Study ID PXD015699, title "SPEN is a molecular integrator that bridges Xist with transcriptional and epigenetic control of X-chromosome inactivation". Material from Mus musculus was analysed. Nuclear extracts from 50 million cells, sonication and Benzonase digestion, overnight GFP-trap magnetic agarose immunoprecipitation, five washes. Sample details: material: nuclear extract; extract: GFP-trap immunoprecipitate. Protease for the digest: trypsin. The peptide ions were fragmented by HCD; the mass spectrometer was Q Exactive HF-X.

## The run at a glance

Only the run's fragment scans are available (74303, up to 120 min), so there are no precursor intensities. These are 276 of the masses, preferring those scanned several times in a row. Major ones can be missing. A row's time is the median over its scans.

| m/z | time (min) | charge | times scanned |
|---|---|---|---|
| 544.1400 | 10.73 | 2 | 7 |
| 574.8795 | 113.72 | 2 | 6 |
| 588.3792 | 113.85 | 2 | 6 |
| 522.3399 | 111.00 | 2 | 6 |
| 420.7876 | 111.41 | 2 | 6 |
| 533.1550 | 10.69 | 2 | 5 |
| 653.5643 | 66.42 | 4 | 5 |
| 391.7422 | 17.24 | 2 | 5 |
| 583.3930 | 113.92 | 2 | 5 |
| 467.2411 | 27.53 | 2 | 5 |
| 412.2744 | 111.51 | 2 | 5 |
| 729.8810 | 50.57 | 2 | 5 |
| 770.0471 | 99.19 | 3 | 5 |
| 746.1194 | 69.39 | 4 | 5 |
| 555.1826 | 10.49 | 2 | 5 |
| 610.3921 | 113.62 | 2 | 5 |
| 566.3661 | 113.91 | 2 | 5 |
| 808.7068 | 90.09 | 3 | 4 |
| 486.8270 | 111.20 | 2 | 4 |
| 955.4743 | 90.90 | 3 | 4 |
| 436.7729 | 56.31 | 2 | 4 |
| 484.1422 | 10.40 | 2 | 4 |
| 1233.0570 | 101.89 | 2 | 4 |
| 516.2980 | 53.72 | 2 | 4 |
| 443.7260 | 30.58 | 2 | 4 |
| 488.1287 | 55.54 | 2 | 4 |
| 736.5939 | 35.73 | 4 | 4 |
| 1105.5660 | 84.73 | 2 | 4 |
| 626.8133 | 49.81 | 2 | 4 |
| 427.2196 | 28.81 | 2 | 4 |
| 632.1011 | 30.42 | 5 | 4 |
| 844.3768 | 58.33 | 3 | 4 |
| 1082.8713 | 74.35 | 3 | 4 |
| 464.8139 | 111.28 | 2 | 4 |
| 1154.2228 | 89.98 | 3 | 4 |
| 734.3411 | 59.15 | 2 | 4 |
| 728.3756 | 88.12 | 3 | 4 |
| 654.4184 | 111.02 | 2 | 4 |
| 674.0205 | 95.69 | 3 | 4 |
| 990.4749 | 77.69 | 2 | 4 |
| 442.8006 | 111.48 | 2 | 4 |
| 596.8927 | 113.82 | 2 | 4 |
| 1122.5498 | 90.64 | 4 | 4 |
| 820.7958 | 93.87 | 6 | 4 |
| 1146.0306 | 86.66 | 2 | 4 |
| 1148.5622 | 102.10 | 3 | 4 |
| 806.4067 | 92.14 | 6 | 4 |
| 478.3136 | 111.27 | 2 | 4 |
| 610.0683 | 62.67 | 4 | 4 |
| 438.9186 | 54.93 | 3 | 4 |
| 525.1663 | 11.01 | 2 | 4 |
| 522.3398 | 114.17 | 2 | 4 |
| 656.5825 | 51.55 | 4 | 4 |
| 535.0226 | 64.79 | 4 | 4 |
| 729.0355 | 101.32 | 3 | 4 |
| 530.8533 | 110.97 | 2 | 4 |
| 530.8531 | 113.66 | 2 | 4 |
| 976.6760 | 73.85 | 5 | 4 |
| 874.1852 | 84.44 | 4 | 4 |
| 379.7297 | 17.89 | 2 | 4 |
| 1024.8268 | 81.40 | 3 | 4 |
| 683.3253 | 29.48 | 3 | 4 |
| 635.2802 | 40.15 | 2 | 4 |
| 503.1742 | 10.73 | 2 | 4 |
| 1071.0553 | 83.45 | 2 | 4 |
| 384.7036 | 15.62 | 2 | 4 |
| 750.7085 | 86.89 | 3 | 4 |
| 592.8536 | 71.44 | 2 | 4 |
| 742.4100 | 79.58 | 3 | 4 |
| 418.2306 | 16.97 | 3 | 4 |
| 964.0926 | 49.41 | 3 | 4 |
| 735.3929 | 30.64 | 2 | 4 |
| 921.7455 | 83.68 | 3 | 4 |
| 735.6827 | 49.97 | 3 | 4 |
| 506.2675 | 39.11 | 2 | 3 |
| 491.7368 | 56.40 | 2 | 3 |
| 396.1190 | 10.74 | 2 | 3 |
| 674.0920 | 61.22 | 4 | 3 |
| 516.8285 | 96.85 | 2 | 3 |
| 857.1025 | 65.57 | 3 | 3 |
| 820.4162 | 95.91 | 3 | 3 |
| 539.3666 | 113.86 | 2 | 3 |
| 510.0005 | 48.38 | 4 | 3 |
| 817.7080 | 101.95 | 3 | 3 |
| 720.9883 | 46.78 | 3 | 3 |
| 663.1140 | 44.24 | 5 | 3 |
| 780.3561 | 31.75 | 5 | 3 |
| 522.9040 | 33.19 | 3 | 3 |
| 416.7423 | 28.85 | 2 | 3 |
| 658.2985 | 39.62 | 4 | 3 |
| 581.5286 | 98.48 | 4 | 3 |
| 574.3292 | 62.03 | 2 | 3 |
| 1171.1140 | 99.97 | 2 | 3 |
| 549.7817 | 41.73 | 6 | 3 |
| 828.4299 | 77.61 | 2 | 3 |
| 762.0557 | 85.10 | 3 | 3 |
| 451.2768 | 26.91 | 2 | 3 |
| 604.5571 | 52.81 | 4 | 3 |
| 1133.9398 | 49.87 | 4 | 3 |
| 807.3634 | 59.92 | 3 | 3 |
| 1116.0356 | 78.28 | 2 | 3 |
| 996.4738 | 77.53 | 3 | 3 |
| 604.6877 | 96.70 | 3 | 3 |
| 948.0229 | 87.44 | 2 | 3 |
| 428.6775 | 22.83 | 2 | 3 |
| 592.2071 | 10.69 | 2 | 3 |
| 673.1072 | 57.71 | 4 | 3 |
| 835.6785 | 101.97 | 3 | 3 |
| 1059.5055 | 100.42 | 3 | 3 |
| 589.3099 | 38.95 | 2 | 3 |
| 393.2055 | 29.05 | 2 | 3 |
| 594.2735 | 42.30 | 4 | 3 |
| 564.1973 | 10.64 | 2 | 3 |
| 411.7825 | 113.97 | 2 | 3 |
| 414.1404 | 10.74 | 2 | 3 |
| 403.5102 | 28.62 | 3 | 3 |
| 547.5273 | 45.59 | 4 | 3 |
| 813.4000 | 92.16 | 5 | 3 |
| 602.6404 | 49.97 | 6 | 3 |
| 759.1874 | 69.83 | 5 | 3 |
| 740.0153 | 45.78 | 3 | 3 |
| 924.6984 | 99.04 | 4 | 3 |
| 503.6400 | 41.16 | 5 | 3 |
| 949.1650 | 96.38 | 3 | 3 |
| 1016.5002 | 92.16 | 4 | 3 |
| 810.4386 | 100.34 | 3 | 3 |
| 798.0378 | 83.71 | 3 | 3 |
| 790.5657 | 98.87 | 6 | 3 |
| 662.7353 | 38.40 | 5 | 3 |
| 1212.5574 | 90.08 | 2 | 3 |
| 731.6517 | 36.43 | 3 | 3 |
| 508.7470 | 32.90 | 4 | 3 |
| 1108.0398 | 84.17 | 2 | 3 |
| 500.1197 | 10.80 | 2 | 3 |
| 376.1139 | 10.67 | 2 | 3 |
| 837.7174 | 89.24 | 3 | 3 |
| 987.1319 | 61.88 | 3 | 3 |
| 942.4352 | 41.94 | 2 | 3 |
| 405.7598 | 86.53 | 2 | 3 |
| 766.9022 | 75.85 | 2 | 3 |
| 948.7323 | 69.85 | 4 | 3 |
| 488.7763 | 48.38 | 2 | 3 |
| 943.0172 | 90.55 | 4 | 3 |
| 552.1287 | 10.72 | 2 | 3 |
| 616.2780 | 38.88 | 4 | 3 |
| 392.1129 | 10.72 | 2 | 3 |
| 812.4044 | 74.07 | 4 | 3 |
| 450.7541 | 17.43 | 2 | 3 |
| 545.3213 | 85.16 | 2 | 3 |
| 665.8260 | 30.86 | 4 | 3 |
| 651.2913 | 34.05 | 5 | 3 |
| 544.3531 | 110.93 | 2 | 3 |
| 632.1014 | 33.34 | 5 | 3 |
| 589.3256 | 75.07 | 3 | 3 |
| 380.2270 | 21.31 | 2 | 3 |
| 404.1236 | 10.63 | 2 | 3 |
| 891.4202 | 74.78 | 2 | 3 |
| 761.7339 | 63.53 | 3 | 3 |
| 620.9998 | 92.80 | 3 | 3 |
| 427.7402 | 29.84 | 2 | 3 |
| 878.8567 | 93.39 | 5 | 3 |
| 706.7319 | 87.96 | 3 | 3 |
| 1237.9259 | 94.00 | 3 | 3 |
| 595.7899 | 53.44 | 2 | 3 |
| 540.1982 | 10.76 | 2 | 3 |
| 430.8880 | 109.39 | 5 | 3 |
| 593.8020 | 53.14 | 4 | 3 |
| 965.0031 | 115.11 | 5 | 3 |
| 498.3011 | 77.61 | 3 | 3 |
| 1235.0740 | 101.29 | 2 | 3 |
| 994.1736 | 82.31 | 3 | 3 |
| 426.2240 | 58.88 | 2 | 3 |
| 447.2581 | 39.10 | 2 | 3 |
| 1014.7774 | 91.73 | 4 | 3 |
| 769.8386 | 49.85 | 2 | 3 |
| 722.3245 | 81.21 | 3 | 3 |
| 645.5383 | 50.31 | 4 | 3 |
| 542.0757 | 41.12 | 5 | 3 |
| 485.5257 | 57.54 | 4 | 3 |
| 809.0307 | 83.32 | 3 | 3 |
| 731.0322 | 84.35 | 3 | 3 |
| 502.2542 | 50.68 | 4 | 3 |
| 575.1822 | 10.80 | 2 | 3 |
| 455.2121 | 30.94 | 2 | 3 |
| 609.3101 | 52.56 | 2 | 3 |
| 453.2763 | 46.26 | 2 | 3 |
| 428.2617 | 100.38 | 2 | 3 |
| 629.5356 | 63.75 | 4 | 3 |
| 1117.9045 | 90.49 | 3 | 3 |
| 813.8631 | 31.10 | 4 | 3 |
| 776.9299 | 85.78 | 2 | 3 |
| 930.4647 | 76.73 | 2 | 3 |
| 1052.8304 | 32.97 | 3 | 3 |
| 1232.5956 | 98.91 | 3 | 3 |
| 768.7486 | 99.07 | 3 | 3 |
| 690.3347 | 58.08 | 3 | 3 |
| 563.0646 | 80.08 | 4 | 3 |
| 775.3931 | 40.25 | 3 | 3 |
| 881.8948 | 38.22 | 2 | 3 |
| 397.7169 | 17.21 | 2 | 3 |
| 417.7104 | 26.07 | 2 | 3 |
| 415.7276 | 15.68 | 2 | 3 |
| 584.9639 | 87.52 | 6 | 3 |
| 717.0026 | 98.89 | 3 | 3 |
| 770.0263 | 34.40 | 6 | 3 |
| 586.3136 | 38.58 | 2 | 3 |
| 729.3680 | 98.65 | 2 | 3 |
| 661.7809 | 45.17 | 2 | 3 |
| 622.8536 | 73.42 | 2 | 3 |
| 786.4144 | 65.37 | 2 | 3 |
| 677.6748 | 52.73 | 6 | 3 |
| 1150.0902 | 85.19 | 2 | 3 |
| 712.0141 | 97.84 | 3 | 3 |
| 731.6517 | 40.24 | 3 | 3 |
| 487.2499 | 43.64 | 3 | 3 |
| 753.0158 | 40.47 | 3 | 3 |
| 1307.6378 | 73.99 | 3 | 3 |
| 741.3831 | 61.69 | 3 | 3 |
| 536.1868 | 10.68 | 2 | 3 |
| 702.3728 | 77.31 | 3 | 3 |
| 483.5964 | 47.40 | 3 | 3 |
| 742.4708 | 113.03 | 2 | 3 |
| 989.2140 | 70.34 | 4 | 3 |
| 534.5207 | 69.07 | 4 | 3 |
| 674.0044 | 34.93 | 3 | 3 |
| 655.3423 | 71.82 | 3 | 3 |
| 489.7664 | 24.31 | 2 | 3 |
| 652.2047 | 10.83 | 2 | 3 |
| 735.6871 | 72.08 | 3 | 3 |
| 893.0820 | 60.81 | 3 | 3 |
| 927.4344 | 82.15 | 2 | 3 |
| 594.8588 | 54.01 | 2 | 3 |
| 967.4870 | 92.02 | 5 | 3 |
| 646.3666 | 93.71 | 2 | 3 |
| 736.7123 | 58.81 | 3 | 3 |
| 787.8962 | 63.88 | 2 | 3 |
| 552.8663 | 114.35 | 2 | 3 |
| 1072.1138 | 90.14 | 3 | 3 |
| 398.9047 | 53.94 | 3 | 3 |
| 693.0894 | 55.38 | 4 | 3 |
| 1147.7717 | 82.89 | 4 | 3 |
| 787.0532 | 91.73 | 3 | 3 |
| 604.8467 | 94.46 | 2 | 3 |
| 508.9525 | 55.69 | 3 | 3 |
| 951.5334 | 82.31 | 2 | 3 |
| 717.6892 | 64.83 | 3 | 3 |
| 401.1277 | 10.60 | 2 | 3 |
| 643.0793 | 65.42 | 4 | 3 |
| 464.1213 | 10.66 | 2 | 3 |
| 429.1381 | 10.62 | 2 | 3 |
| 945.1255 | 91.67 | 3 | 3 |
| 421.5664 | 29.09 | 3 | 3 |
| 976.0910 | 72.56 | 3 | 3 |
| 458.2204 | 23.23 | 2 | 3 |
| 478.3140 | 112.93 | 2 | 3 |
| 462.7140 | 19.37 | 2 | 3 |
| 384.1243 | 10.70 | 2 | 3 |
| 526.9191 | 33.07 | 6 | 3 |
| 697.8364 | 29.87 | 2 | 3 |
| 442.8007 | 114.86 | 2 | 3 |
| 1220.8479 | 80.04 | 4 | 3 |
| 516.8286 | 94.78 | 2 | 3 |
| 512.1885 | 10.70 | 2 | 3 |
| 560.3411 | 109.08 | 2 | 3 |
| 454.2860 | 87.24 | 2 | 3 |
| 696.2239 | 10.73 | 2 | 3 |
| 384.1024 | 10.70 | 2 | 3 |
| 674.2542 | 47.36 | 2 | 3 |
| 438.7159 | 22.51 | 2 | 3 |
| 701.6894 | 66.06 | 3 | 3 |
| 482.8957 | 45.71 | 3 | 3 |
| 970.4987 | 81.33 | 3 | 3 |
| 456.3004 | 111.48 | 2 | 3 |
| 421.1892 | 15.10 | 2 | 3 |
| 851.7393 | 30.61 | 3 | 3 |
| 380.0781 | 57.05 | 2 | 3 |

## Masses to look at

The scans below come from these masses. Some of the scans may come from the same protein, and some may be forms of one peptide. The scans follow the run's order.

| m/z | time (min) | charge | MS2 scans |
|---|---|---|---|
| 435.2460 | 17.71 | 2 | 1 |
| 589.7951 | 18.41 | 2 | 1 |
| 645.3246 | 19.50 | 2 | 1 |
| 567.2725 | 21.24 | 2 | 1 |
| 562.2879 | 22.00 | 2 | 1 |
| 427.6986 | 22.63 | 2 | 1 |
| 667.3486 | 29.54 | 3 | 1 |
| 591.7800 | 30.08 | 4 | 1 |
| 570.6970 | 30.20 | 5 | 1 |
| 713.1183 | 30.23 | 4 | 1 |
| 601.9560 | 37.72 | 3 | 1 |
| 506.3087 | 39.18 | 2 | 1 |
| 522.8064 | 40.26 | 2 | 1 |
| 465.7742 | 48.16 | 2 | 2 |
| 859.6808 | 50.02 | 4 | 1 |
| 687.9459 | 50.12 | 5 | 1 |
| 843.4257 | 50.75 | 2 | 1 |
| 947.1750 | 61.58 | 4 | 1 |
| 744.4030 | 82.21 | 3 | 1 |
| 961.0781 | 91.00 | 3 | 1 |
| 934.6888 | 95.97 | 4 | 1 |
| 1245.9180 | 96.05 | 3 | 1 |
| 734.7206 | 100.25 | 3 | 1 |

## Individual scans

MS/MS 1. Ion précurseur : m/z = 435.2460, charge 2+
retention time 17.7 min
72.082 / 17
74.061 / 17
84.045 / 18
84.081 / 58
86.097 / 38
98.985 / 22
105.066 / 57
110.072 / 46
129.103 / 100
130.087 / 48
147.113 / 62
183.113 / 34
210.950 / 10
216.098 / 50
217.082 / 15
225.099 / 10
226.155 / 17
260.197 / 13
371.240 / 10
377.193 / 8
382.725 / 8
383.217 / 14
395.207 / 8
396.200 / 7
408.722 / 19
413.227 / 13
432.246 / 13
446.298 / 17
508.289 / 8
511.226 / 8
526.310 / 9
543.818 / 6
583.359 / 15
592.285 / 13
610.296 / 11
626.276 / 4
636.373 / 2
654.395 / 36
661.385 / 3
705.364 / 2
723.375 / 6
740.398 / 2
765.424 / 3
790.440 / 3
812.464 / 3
Peak identities:
129.103,y1-H2O
147.113,y1
84.081,Imm-K-NH3
216.098,b2
130.087,y1-NH3
110.072,Imm-H
86.097,Imm-L/I
654.395,y6
84.045,Imm-Q-NH3
72.082,Imm-V
446.298,y4
583.359,y5
383.217,y7-NH3++
592.285,b6-H2O
260.197,y2
610.296,b6
225.099,internal HS
395.207,internal AHSV
511.226,b5
382.725,y7-H2O++
723.375,b7
765.424,y7-NH3
705.364,b7-H2O
Call: SQAHSVLK
Estimated confidence: 99%
Close rivals: none found
Source protein: PHD finger protein 3 (Phf3, B2RQG2)

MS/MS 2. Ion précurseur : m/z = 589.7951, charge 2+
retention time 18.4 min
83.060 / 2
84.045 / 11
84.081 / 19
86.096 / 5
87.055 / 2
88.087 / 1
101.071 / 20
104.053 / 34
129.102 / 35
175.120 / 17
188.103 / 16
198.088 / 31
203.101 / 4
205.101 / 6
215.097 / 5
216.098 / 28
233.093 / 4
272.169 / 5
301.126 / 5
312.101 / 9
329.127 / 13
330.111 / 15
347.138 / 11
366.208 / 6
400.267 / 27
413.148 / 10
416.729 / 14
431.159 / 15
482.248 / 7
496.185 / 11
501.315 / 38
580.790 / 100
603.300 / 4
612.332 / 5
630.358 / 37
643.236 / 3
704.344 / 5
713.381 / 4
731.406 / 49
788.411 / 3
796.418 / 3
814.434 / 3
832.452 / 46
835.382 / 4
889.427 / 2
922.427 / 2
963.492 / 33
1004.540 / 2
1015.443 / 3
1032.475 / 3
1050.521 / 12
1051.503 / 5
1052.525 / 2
Peak identities:
580.790,parent-H2O++
731.406,y6
832.452,y7
501.315,y4
630.358,y5
129.102,y1-H2O
104.053,Imm-M
963.492,y8
198.088,b2-H2O
216.098,b2
400.267,y3
101.071,a1
84.081,Imm-K-NH3
188.103,a2
330.111,b3-NH3
431.159,b4-NH3
416.729,y7++
329.127,b3-H2O
1050.521,y9
84.045,Imm-E-H2O
347.138,b3
482.248,y8++
205.101,internal MT-CO
366.208,y6++
233.093,internal MT
203.101,internal TT
814.434,y7-H2O
1032.475,b9
1015.443,b9-NH3
Call: QSMTTETPRK
Estimated confidence: 99%
Close rivals: none found
Source protein: PHD finger protein 3 (Phf3, B2RQG2)

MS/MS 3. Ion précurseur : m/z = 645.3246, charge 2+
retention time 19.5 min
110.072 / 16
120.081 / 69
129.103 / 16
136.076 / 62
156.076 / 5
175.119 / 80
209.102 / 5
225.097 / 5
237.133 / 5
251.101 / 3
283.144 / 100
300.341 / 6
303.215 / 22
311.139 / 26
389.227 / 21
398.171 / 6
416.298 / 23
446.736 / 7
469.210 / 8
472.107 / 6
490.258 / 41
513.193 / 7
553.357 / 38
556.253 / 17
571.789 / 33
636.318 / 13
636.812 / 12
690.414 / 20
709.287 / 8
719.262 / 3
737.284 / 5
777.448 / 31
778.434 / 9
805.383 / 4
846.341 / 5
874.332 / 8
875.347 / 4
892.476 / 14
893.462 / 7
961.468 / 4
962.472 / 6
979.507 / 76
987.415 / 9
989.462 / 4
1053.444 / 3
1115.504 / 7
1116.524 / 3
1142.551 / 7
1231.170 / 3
Peak identities:
283.144,a2
175.119,y1
979.507,y8
120.081,Imm-F
136.076,Imm-Y
490.258,y8++
553.357,y4
571.789,y9++
777.448,y6
311.139,b2
416.298,y3
303.215,y2
389.227,y6++
690.414,y5
110.072,Imm-H
892.476,y7
636.318,parent-H2O++
636.812,parent-NH3++
446.736,y7++
513.193,b4
398.171,b3
962.472,y8-NH3
737.284,b6
225.097,internal SH
251.101,internal YS
Call: FYSDSHHLKR
Estimated confidence: 99%
Close rivals: none found
Source protein: PHD finger protein 3 (Phf3, B2RQG2)

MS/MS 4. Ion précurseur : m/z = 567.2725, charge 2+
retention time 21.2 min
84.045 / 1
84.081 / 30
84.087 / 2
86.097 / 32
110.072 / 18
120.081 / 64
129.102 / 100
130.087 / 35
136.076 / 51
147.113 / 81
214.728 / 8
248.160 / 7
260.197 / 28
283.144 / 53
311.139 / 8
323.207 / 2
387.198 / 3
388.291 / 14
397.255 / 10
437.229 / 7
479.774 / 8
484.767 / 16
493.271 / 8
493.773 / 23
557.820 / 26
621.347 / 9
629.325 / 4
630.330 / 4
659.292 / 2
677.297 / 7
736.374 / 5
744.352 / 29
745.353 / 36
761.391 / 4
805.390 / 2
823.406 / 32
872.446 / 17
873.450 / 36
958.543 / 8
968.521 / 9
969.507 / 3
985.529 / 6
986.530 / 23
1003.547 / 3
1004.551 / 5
Compared with scan 3, this peptide measures about 156.10 Da lighter. Recurring here: that scan's b2. Shifted by that mass: that scan's y2 to 147.113 (y1 here), y3 to 260.197 (y2 here), y4 to 397.255 (y3 here), y6 to 621.347 (y5 here), y7 to 736.374 (y6 here).
Peak identities:
129.102,y1-H2O
147.113,y1
120.081,Imm-F
283.144,a2
136.076,Imm-Y
130.087,y1-NH3
86.097,Imm-L/I
823.406,y7
84.081,Imm-K-NH3
260.197,y2
110.072,Imm-H
397.255,y3
621.347,y5
311.139,b2
736.374,y6
805.390,y7-H2O
Call: FYSDSHHLK
Estimated confidence: 99%
Close rivals: none found
Source protein: PHD finger protein 3 (Phf3, B2RQG2)

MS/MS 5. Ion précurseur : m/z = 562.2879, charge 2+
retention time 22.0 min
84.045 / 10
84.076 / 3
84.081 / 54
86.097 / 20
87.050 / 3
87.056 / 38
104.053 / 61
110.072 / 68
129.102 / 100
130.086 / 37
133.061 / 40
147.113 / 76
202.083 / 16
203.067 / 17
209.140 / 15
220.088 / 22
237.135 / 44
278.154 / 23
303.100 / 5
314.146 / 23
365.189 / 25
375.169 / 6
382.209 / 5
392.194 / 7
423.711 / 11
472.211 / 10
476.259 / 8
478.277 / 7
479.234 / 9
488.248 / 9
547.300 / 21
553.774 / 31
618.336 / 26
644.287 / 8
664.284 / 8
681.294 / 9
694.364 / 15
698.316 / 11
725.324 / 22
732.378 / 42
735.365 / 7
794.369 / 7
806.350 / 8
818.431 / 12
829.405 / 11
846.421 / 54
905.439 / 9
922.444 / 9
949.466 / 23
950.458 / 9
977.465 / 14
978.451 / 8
Peak identities:
129.102,y1-H2O
147.113,y1
104.053,Imm-M
84.081,Imm-K-NH3
846.421,b8
732.378,b7
87.056,Imm-N
130.086,y1-NH3
553.774,parent-NH3++
618.336,b6
278.154,y2
949.466,a9
547.300,b5
977.465,b9
818.431,a8
829.405,b8-NH3
423.711,b8++
476.259,b4
392.194,y3
375.169,y3-NH3
Call: RYGVAANNMK
Estimated confidence: 99%
Close rivals: none found
Source protein: PHD finger protein 3 (Phf3, B2RQG2)

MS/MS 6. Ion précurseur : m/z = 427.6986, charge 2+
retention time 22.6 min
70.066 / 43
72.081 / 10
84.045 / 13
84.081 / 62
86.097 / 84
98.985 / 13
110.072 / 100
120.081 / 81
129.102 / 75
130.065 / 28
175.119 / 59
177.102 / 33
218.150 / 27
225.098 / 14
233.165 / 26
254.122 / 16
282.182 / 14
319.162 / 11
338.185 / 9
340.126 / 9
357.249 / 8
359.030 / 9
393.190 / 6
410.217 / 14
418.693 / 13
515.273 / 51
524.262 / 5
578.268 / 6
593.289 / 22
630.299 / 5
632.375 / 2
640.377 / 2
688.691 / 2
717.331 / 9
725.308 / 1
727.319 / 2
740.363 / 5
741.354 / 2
Peak identities:
110.072,Imm-H
175.119,y1
515.273,y4
70.066,Imm-P
225.098,b2
418.693,parent-H2O++
717.331,y6
340.126,b3
630.299,y5
Call: HSDPWGR
Estimated confidence: 98%
Close rivals: none found
Source protein: PHD finger protein 3 (Phf3, B2RQG2)

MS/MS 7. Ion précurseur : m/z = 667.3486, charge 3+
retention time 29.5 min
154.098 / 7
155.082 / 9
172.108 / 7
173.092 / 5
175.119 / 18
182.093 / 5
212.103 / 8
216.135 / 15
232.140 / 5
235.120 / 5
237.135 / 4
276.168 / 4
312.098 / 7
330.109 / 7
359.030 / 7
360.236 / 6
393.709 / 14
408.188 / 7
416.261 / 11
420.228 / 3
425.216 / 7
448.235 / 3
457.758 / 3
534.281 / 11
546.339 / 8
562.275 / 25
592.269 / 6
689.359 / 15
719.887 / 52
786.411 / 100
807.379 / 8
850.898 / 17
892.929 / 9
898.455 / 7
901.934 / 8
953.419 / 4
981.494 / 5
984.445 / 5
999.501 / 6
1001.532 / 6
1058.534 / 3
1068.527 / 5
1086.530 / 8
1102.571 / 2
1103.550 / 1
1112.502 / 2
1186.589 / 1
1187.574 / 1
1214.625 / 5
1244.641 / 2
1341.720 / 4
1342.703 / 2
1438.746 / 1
Peak identities:
786.411,y7
719.887,y14++
562.275,b6
175.119,y1
689.359,y6
216.135,internal SK
393.709,y7++
416.261,y3
534.281,a6
155.082,internal GP
1086.530,b12
212.103,b3
898.455,b10
408.188,b5-NH3
425.216,b5
1001.532,y9
999.501,b11
981.494,b11-H2O
235.120,internal HP
173.092,internal AT
1068.527,b12-H2O
1214.625,b13
237.135,internal VH
1341.720,y13
1058.534,a12
457.758,y8++
Call: GGPNVHPPAATSKPSADQIR
Estimated confidence: 99%
Close rivals: none found
Source protein: PHD finger protein 3 (Phf3, B2RQG2)

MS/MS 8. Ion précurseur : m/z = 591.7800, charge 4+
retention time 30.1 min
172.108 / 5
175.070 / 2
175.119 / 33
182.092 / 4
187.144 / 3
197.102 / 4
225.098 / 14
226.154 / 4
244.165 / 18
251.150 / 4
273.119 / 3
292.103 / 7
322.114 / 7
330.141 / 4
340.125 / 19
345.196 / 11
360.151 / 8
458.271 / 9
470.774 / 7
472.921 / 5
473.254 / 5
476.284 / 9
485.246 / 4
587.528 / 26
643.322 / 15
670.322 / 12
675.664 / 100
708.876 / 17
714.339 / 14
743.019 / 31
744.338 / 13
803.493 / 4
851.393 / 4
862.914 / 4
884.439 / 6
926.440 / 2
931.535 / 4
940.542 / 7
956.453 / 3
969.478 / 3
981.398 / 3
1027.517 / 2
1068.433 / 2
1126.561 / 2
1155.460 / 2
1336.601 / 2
Relative to scan 6, this peptide measures about 1509.71 Da heavier. Recurring here: scan 6's b2, b3 and y1.
Peak identities:
675.664,y16+++
175.119,y1
743.019,y18+++
587.528,parent-NH3++++
340.125,b3
643.322,y10++
225.098,b2
345.196,y5++
322.114,b3-H2O
884.439,y7-NH3
862.914,y14-NH3++
197.102,a2
Call: HSDPWGRQDQQQPDRPFNR
Estimated confidence: 90%
Close rivals: none found
Source protein: PHD finger protein 3 (Phf3, B2RQG2)

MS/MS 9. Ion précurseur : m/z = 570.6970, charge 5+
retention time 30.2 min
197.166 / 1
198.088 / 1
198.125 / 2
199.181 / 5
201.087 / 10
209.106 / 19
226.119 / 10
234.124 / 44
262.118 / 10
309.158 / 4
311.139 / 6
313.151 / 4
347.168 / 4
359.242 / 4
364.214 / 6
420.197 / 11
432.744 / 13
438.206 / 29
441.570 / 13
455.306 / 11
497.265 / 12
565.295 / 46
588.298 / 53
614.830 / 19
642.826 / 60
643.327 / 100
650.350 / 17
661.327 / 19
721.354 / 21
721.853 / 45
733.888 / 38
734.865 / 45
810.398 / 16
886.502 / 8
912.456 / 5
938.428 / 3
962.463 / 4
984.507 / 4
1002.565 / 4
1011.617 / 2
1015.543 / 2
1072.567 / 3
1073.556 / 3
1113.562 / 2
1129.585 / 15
Peak identities:
588.298,y5
565.295,y11++
438.206,b5
614.830,y12++
209.106,b2
650.350,y13++
1129.585,y11
420.197,b5-H2O
886.502,y8
313.151,internal PSQ
1072.567,y10
1015.543,y9
Call: HAASAPPHNKEPLAEAVGGEGKLPSQEK
Estimated confidence: 90%
Close rivals: none found
Source protein: PHD finger protein 3 (Phf3, B2RQG2)

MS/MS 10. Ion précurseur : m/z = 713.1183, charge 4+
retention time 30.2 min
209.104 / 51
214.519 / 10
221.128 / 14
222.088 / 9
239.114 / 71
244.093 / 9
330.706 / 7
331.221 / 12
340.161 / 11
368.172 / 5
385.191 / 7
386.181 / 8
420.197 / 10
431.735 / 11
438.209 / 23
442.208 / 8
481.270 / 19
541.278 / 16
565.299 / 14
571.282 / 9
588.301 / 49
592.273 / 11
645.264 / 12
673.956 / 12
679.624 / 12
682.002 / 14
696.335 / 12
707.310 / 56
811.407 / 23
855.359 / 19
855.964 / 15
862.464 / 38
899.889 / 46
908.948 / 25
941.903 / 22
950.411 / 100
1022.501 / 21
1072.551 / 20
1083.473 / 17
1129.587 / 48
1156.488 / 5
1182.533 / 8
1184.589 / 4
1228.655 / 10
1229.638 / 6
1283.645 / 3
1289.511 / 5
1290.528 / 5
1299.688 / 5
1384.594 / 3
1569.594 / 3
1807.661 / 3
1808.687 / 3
The same neutral mass as scan 9, in a different charge state and at about the same time. Shared peaks include that scan's b2, b5, y5, y10, y11 and y11++.
Peak identities:
209.104,b2
588.301,y5
1129.587,y11
908.948,b19-H2O++
811.407,b16++
438.209,b5
1072.551,y10
541.278,b16+++
565.299,y11++
420.197,b5-H2O
1228.655,y12
571.282,y5-NH3
244.093,internal GGE
442.208,b9++
385.191,b8++
1299.688,y13
Call: HAASAPPHNKEPLAEAVGGEGKLPSQEK
Estimated confidence: 90%
Close rivals: none found
Source protein: PHD finger protein 3 (Phf3, B2RQG2)

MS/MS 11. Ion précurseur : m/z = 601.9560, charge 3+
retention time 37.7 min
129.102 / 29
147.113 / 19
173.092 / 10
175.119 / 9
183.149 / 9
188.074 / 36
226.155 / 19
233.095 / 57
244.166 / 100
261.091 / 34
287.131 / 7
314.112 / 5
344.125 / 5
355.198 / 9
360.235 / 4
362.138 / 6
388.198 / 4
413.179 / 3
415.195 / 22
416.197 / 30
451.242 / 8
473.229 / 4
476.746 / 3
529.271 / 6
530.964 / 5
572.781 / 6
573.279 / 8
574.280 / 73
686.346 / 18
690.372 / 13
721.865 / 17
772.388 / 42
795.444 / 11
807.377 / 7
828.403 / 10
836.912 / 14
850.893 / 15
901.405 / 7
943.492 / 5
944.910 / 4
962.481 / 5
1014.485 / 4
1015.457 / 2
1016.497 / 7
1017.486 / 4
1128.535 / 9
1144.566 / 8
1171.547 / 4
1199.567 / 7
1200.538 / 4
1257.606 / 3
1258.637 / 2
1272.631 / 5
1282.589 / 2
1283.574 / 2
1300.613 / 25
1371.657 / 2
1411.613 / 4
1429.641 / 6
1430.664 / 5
Peak identities:
244.166,y2
233.095,a2
772.388,y14++
261.091,b2
129.102,y1-H2O
147.113,y1
226.155,y2-H2O
686.346,y12++
721.865,y13++
836.912,y15++
828.403,y15-NH3++
173.092,internal TA
355.198,y3-H2O
1144.566,y10
451.242,y8++
573.279,y10++ M+1
1016.497,y9
362.138,b3
572.781,y10++
344.125,b3-H2O
Call: METANLQDDRSGLEPK
Estimated confidence: 99%
Close rivals: none found
Source protein: PHD finger protein 3 (Phf3, B2RQG2)

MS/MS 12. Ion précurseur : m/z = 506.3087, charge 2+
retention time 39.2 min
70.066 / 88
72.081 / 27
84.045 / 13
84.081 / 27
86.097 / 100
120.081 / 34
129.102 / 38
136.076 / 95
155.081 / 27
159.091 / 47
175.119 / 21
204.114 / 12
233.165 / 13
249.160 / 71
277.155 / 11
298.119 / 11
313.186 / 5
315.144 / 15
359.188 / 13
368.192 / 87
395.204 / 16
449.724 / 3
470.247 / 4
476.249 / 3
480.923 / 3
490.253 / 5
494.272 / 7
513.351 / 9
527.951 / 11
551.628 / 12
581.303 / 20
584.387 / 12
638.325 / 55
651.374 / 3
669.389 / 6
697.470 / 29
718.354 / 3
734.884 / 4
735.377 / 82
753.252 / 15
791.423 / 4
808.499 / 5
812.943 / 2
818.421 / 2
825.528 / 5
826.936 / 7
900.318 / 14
Peak identities:
86.097,Imm-L/I
70.066,Imm-P
159.091,Imm-W
129.102,y1-H2O
697.470,y6
84.081,Imm-K-NH3
315.144,b2
84.045,Imm-Q-NH3
584.387,y5
298.119,b2-NH3
513.351,y4
808.499,y7-NH3
313.186,internal QLA
825.528,y7
Call: WQLAPLRK
Estimated confidence: 98%
Close rivals: none found
Source protein: PHD finger protein 3 (Phf3, B2RQG2)
Probable second peptide in the scan: LYPGSVYGR, charge 2, m/z 506.27; its peaks: y1 175.119, b2 277.155, y3 395.204, y4 494.272, y5 581.303, y6 638.325, y7 735.377

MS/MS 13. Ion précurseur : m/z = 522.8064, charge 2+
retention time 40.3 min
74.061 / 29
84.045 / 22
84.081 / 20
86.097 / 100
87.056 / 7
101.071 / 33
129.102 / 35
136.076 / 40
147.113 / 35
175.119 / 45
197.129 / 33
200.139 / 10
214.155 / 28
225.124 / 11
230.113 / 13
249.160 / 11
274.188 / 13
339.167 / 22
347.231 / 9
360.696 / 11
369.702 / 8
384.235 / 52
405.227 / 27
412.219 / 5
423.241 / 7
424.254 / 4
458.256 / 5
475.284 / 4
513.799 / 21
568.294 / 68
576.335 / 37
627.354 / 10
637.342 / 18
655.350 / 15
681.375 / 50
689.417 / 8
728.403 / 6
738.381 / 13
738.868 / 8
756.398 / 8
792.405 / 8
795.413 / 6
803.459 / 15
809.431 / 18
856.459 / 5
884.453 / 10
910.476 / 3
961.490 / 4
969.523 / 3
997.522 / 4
Peak identities:
86.097,Imm-L/I
576.335,y5
147.113,y1
129.102,y1-H2O
101.071,a1
74.061,Imm-T
214.155,a2
339.167,b3-NH3
84.045,Imm-Q-NH3
513.799,parent-H2O++
84.081,Imm-K-NH3
803.459,y7
225.124,b2-NH3
347.231,y3
689.417,y6
87.056,Imm-N
458.256,y4-NH3
475.284,y4
Call: QLNITQSIK
Estimated confidence: 99%
Close rivals: none found
Source protein: PHD finger protein 3 (Phf3, B2RQG2)

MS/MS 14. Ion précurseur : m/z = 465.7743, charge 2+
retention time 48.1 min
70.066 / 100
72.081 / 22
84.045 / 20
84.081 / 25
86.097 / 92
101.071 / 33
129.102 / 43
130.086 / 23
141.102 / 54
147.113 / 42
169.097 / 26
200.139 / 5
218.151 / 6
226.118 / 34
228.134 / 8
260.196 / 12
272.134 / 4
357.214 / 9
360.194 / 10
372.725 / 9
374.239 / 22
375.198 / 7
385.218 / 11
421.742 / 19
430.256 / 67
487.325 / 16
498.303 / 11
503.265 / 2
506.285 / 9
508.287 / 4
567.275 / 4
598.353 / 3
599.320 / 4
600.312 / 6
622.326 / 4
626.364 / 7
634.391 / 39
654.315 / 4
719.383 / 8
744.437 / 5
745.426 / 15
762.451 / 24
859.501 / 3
Peak identities:
70.066,Imm-P
86.097,Imm-L/I
430.256,y7++
141.102,a2
129.102,y1-H2O
147.113,y1
634.391,y5
226.118,internal PQ
101.071,Imm-Q
169.097,b2
84.081,Imm-K-NH3
762.451,y6
130.086,y1-NH3
374.239,y3
84.045,Imm-Q-NH3
421.742,y7-NH3++
487.325,y4
745.426,y6-NH3
260.196,y2
357.214,y3-NH3
228.134,internal IN
600.312,internal PQFIN
200.139,internal IN-CO
859.501,y7
503.265,internal QFIN
Call: APQFINLK
Estimated confidence: 99%
Close rivals: none found
Source protein: PHD finger protein 3 (Phf3, B2RQG2)

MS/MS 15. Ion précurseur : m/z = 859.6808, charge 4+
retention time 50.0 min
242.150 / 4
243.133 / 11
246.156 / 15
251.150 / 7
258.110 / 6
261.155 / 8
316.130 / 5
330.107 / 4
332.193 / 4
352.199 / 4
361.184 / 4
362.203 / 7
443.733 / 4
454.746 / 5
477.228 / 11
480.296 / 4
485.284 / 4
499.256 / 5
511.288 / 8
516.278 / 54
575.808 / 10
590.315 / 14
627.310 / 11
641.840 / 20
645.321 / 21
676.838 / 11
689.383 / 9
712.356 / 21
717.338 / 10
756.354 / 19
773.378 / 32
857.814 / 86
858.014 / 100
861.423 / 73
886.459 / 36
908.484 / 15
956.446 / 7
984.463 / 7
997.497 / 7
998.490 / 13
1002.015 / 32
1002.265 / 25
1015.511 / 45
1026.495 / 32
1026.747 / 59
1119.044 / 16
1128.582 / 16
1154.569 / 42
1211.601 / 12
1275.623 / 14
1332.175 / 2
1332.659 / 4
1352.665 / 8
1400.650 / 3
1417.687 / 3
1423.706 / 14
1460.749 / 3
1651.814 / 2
Peak identities:
516.278,y5
1015.511,y9
1154.569,b21++
886.459,y8
773.378,y7
645.321,y6
712.356,b13++
756.354,y7-NH3
1119.044,b20++
1128.582,y10
908.484,b8
1275.623,b23++
1423.706,b13
627.310,y6-H2O
676.838,b12++
243.133,internal EI
575.808,b10++
1352.665,b12
261.155,y2
511.288,b9++
997.497,y9-H2O
258.110,internal EQ
454.746,b8++
499.256,y5-NH3
242.150,internal IQ
332.193,y3
352.199,b3
480.296,b4
443.733,y8++
1332.175,b24++
1651.814,b15
Call: ITHKGEIEIESDAPMKEQEAAIEIQEPSANK
Estimated confidence: 99%
Close rivals: none found
Source protein: PHD finger protein 3 (Phf3, B2RQG2)

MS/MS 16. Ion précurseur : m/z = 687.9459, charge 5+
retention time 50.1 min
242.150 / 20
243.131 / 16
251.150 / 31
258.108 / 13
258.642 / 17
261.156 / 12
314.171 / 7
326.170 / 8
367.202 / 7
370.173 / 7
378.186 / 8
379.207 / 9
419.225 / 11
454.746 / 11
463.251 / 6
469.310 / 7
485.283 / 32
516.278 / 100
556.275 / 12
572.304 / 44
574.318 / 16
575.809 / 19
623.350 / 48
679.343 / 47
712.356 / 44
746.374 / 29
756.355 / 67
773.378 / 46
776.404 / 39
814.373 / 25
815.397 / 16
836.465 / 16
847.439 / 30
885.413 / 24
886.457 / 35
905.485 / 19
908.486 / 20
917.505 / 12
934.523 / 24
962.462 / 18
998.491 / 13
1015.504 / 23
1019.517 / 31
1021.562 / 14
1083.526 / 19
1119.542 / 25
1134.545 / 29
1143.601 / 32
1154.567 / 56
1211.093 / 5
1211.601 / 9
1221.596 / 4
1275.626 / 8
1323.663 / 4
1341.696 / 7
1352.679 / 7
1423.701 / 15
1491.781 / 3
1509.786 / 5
The same neutral mass as scan 15, in a different charge state and at about the same time. Shared peaks include that scan's b13++, b21++, b23++, y2, y5, y7, y8 and y9.
Peak identities:
516.278,y5
756.355,y7-NH3
1154.567,b21++
773.378,y7
712.356,b13++
886.457,y8
1134.545,y21-H2O++
746.374,b20+++
1015.504,y9
908.486,b8
242.150,internal IQ
1083.526,b19++
575.809,b10++
258.642,y5++
1423.701,b13
1021.562,b9
258.108,internal EQ
998.491,y9-NH3
261.156,y2
419.225,y4
454.746,b8++
1211.601,b22++ M+1
1275.626,b23++
378.186,y7-H2O++
370.173,internal PSAN
1352.679,b12
314.171,internal AIE
1211.093,b22++
1323.663,b24-NH3++
Call: ITHKGEIEIESDAPMKEQEAAIEIQEPSANK
Estimated confidence: 90%
Close rivals: none found
Source protein: PHD finger protein 3 (Phf3, B2RQG2)

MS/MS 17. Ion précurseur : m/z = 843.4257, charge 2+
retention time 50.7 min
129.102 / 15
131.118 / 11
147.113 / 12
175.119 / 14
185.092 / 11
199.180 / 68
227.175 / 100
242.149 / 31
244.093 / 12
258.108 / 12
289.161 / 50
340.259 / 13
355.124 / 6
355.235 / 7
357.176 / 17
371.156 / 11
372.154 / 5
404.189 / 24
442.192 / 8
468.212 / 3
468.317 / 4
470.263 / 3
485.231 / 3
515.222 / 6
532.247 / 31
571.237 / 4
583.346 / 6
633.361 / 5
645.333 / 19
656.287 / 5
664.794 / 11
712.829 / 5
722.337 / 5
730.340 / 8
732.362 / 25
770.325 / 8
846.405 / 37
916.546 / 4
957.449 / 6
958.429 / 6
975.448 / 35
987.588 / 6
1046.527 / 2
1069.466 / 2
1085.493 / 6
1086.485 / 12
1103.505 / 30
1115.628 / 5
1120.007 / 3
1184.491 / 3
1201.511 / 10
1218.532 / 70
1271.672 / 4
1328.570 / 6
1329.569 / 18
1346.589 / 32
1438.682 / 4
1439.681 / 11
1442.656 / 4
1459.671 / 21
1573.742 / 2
Peak identities:
227.175,b2
1218.532,y10
199.180,a2
289.161,y2
846.405,y7
975.448,y8
1346.589,y11
242.149,internal LQ
532.247,y4
1103.505,y9
732.362,y6
404.189,y3
1459.671,y12
645.333,y5
1329.569,y11-NH3
357.176,internal LQD
175.119,y1
340.259,b3
244.093,internal QD
1086.485,y9-NH3
258.108,internal QE
664.794,y11-H2O++
1201.511,y10-NH3
730.340,y12++
355.235,internal LLQ
1328.570,y11-H2O
515.222,y4-NH3
958.429,y8-NH3
1085.493,y9-H2O
583.346,b5
372.154,internal QDQ
1442.656,y12-NH3
468.317,b4
470.263,internal LLQD
485.231,internal LQDQ
Call: LLLQDQENSLQDNR
Estimated confidence: 99%
Close rivals: none found
Source protein: PHD finger protein 3 (Phf3, B2RQG2)

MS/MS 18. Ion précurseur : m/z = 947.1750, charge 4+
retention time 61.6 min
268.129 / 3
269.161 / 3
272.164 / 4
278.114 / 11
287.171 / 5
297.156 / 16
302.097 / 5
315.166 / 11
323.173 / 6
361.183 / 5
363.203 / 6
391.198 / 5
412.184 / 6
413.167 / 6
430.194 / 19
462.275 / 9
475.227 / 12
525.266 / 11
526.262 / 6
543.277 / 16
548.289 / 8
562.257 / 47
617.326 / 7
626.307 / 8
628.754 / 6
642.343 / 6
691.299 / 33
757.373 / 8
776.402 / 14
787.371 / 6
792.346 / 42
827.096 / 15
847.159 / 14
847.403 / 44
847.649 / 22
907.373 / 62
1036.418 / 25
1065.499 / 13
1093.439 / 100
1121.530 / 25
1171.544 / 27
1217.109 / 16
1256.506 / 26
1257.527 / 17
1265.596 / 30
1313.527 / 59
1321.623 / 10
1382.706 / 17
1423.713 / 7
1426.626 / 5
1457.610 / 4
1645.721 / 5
Peak identities:
1093.439,y10
907.373,y8
1313.527,y12
562.257,y5
792.346,y7
691.299,y6
1265.596,b22++
1171.544,b20-H2O++
1256.506,y11
1036.418,y9
430.194,b4
297.156,b3-H2O
543.277,b5
1065.499,b18++
475.227,y4
525.266,b5-H2O
278.114,internal GYG
315.166,b3
757.373,b7
628.754,y11++
787.371,b20+++
412.184,b4-H2O
642.343,b6
413.167,b4-NH3
361.183,y3
391.198,internal LGYG
302.097,internal GED
287.171,a3
Call: NTVDIVDKPENS(ph)PQRNELETLGYGEDTESNDAR
Estimated confidence: 85%
Close rivals: none found
Source protein: PHD finger protein 3 (Phf3, B2RQG2)

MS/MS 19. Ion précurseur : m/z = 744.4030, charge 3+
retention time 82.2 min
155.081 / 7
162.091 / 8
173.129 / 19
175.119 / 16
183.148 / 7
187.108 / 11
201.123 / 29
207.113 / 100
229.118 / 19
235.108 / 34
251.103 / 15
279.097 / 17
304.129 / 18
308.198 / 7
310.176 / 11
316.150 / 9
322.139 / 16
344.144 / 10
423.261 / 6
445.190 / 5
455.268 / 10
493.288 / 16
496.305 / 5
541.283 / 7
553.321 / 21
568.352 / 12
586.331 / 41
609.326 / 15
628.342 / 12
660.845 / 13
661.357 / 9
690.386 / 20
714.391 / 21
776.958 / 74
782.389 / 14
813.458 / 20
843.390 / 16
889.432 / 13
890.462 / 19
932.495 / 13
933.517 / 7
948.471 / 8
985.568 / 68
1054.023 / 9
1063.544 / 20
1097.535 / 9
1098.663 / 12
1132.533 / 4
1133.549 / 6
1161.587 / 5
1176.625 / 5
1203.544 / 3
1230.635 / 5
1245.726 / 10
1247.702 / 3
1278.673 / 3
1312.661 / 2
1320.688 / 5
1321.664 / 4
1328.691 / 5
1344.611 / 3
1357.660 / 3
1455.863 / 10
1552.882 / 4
Peak identities:
207.113,a2
776.958,y14++
985.568,y9
235.108,b2
201.123,internal SL
173.129,internal SL-CO
229.118,internal LD
304.129,b3-H2O
493.288,y9++
322.139,b3
568.352,internal PPLFI
1098.663,y10
1245.726,y11
455.268,internal PPLF
1455.863,y13
316.150,internal SLD
308.198,internal PPL
1133.549,b10
445.190,internal SLDE
Call: SFSLDEPPLFIPDNIATVKK
Estimated confidence: 90%
Close rivals: none found
Source protein: PHD finger protein 3 (Phf3, B2RQG2)

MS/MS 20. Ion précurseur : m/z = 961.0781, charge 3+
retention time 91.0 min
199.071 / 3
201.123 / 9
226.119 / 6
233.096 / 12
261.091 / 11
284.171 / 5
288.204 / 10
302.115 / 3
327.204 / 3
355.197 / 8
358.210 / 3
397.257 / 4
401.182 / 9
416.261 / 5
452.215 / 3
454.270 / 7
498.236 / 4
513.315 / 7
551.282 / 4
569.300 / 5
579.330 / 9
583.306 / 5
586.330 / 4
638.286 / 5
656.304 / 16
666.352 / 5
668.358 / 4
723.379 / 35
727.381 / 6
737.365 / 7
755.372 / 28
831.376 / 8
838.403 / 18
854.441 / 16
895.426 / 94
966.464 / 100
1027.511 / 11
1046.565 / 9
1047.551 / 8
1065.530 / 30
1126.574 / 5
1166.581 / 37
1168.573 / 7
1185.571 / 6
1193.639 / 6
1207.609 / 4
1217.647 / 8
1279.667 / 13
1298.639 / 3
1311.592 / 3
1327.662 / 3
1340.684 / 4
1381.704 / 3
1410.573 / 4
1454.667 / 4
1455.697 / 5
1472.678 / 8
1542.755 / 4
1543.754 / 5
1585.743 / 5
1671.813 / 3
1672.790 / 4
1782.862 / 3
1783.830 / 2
Peak identities:
233.096,a2
261.091,b2
1046.565,y9
1193.639,y10
284.171,y2
1543.754,y13 M+1
1542.755,y13
397.257,y3
1340.684,y11
1671.813,y14
1782.862,y15-H2O
1783.830,y15-NH3
Call: MESCTEEAAEEESDFFNSFTTVLHK
Estimated confidence: 90%
Close rivals: none found
Source protein: PHD finger protein 3 (Phf3, B2RQG2)

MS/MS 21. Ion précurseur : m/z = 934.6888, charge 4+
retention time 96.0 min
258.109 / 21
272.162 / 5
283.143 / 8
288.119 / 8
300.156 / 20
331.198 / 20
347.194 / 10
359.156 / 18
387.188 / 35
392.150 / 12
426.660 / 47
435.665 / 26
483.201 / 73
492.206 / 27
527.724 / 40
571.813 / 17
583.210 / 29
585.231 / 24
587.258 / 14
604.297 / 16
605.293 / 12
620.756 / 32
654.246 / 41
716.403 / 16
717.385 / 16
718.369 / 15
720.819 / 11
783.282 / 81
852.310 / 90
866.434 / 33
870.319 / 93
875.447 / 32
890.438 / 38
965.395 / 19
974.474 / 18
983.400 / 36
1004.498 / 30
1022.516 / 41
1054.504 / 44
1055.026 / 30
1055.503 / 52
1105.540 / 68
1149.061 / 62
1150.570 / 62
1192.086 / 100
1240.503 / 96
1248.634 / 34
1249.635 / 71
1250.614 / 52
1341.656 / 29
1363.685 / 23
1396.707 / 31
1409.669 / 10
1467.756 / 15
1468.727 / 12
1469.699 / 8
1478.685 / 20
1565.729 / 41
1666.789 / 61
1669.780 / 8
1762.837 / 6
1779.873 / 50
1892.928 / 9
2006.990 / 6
Peak identities:
1192.086,y21++
1240.503,b12
870.319,b8
852.310,b8-H2O
783.282,b7
483.201,b9-H2O++
1666.789,y14
1250.614,y10
1779.873,y15
426.660,b8-H2O++
1054.504,y18++
1565.729,y13
654.246,b6
527.724,b10++
890.438,y15++
983.400,b9
387.188,internal EEK
1248.634,y22++
620.756,b12++
1341.656,y24++
583.210,b5
492.206,b9++
435.665,b8++
585.231,b11++
1363.685,y11
258.109,internal QE
300.156,internal LAD
331.198,y3
1478.685,y12
965.395,b9-H2O
974.474,y8
716.403,y6
1468.727,y27-NH3++
392.150,b7++
720.819,b14++
1892.928,y16
288.119,internal AES
2006.990,y17
1762.837,y15-NH3
272.162,internal SLA
Call: HSDNEAESLADALSSTTNILTSDLFEEEKQESPK
Estimated confidence: 99%
Close rivals: none found
Source protein: PHD finger protein 3 (Phf3, B2RQG2)

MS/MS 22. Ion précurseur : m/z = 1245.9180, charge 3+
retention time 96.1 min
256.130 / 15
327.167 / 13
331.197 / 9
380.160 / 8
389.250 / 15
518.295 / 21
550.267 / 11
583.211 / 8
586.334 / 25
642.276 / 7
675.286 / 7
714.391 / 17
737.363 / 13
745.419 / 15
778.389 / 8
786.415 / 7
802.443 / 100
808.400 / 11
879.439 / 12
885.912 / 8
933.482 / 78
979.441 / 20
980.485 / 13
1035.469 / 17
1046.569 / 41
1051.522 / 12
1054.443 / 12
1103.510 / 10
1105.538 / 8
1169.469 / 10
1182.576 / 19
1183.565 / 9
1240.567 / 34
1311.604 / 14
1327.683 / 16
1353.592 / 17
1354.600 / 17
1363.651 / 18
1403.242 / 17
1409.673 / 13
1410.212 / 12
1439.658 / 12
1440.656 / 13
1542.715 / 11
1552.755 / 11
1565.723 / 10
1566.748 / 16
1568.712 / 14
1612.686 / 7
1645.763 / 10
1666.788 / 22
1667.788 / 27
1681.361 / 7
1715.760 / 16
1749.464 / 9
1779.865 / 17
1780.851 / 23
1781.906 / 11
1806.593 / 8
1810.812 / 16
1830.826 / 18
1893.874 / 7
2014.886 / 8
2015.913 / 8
The same neutral mass as scan 21, at another charge and at about the same time. Shared peaks include that scan's b5, y3, y13, y14 and y15.
Peak identities:
1667.788,y14 M+1
1666.788,y14
1354.600,b13 M+1
1779.865,y15
1353.592,b13
1054.443,b10
1565.723,y13
1169.469,b11
1103.510,y9
1183.565,y21-NH3++
331.197,y3
583.211,b5
Call: HSDNEAESLADALSSTTNILTSDLFEEEKQESPK
Estimated confidence: 90%
Close rivals: none found
Source protein: PHD finger protein 3 (Phf3, B2RQG2)

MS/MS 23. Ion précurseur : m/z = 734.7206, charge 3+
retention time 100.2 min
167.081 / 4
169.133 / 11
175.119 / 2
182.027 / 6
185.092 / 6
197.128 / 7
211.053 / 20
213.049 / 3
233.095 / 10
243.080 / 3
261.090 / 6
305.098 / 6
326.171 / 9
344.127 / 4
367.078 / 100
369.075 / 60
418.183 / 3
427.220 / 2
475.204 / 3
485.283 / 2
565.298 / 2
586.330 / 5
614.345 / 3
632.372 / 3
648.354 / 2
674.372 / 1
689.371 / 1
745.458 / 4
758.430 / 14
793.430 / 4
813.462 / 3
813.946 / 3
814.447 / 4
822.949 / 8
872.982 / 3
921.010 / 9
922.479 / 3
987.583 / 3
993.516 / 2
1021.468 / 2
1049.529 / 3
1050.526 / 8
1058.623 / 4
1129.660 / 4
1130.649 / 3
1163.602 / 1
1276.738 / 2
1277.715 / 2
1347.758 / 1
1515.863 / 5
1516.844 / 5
Peak identities:
758.430,y14++
233.095,a2
921.010,y17++
326.171,internal PVE
822.949,y15++
261.090,b2
1515.863,y14
814.447,y15-NH3++
1129.660,y10
1058.623,y9
344.127,b3-H2O
745.458,y6
632.372,y5
813.946,y15-H2O++
614.345,y17+++
987.583,y8
243.080,b2-H2O
1276.738,y11
485.283,y8-H2O++
565.298,internal PVEPAA
427.220,internal TPVE
1347.758,y12
Call: EMTPVEPAAFAAELISRLEK
Estimated confidence: 99%
Close rivals: none found
Source protein: Axin-2 (Axin2, O88566)

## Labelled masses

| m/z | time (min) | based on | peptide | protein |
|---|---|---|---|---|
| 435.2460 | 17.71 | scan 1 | SQAHSVLK | Phf3 |
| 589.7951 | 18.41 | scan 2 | QSMTTETPRK | Phf3 |
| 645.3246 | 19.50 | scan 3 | FYSDSHHLKR | Phf3 |
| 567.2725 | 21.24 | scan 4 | FYSDSHHLK | Phf3 |
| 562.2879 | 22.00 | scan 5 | RYGVAANNMK | Phf3 |
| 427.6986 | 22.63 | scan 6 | HSDPWGR | Phf3 |
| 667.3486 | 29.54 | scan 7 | GGPNVHPPAATSKPSADQIR | Phf3 |
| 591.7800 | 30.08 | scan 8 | HSDPWGRQDQQQPDRPFNR | Phf3 |
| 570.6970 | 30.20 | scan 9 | HAASAPPHNKEPLAEAVGGEGKLPSQEK | Phf3 |
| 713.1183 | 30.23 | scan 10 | HAASAPPHNKEPLAEAVGGEGKLPSQEK | Phf3 |
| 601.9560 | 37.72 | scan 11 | METANLQDDRSGLEPK | Phf3 |
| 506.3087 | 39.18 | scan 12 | WQLAPLRK | Phf3 |
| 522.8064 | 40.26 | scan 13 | QLNITQSIK | Phf3 |
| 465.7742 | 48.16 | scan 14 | APQFINLK | Phf3 |
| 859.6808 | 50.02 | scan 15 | ITHKGEIEIESDAPMKEQEAAIEIQEPSANK | Phf3 |
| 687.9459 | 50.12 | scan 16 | ITHKGEIEIESDAPMKEQEAAIEIQEPSANK | Phf3 |
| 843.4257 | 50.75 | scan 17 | LLLQDQENSLQDNR | Phf3 |
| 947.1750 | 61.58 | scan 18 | NTVDIVDKPENS(ph)PQRNELETLGYGEDTESNDAR | Phf3 |
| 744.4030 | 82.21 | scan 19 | SFSLDEPPLFIPDNIATVKK | Phf3 |
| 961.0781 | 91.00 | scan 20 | MESCTEEAAEEESDFFNSFTTVLHK | Phf3 |
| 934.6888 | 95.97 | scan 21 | HSDNEAESLADALSSTTNILTSDLFEEEKQESPK | Phf3 |
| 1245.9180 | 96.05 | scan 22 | HSDNEAESLADALSSTTNILTSDLFEEEKQESPK | Phf3 |
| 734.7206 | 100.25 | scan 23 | EMTPVEPAAFAAELISRLEK | Axin2 |

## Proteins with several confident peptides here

- Scans 1, 2, 3, 4, 5, 6, 7, 8, 9, 10, 11, 12, 13, 14, 15, 16, 17, 18, 19, 20, 21 and 22: 19 peptides of PHD finger protein 3 (Phf3, B2RQG2). These scans cover residues 366-398, 438-462, 477-486, 548-555, 658-677, 830-837, 888-907, 1032-1062, 1126-1159, 1276-1285, 1362-1386, 1574-1587, 1627-1634, 1663-1690, 1881-1899 and 1907-1916 of its 2025 residues.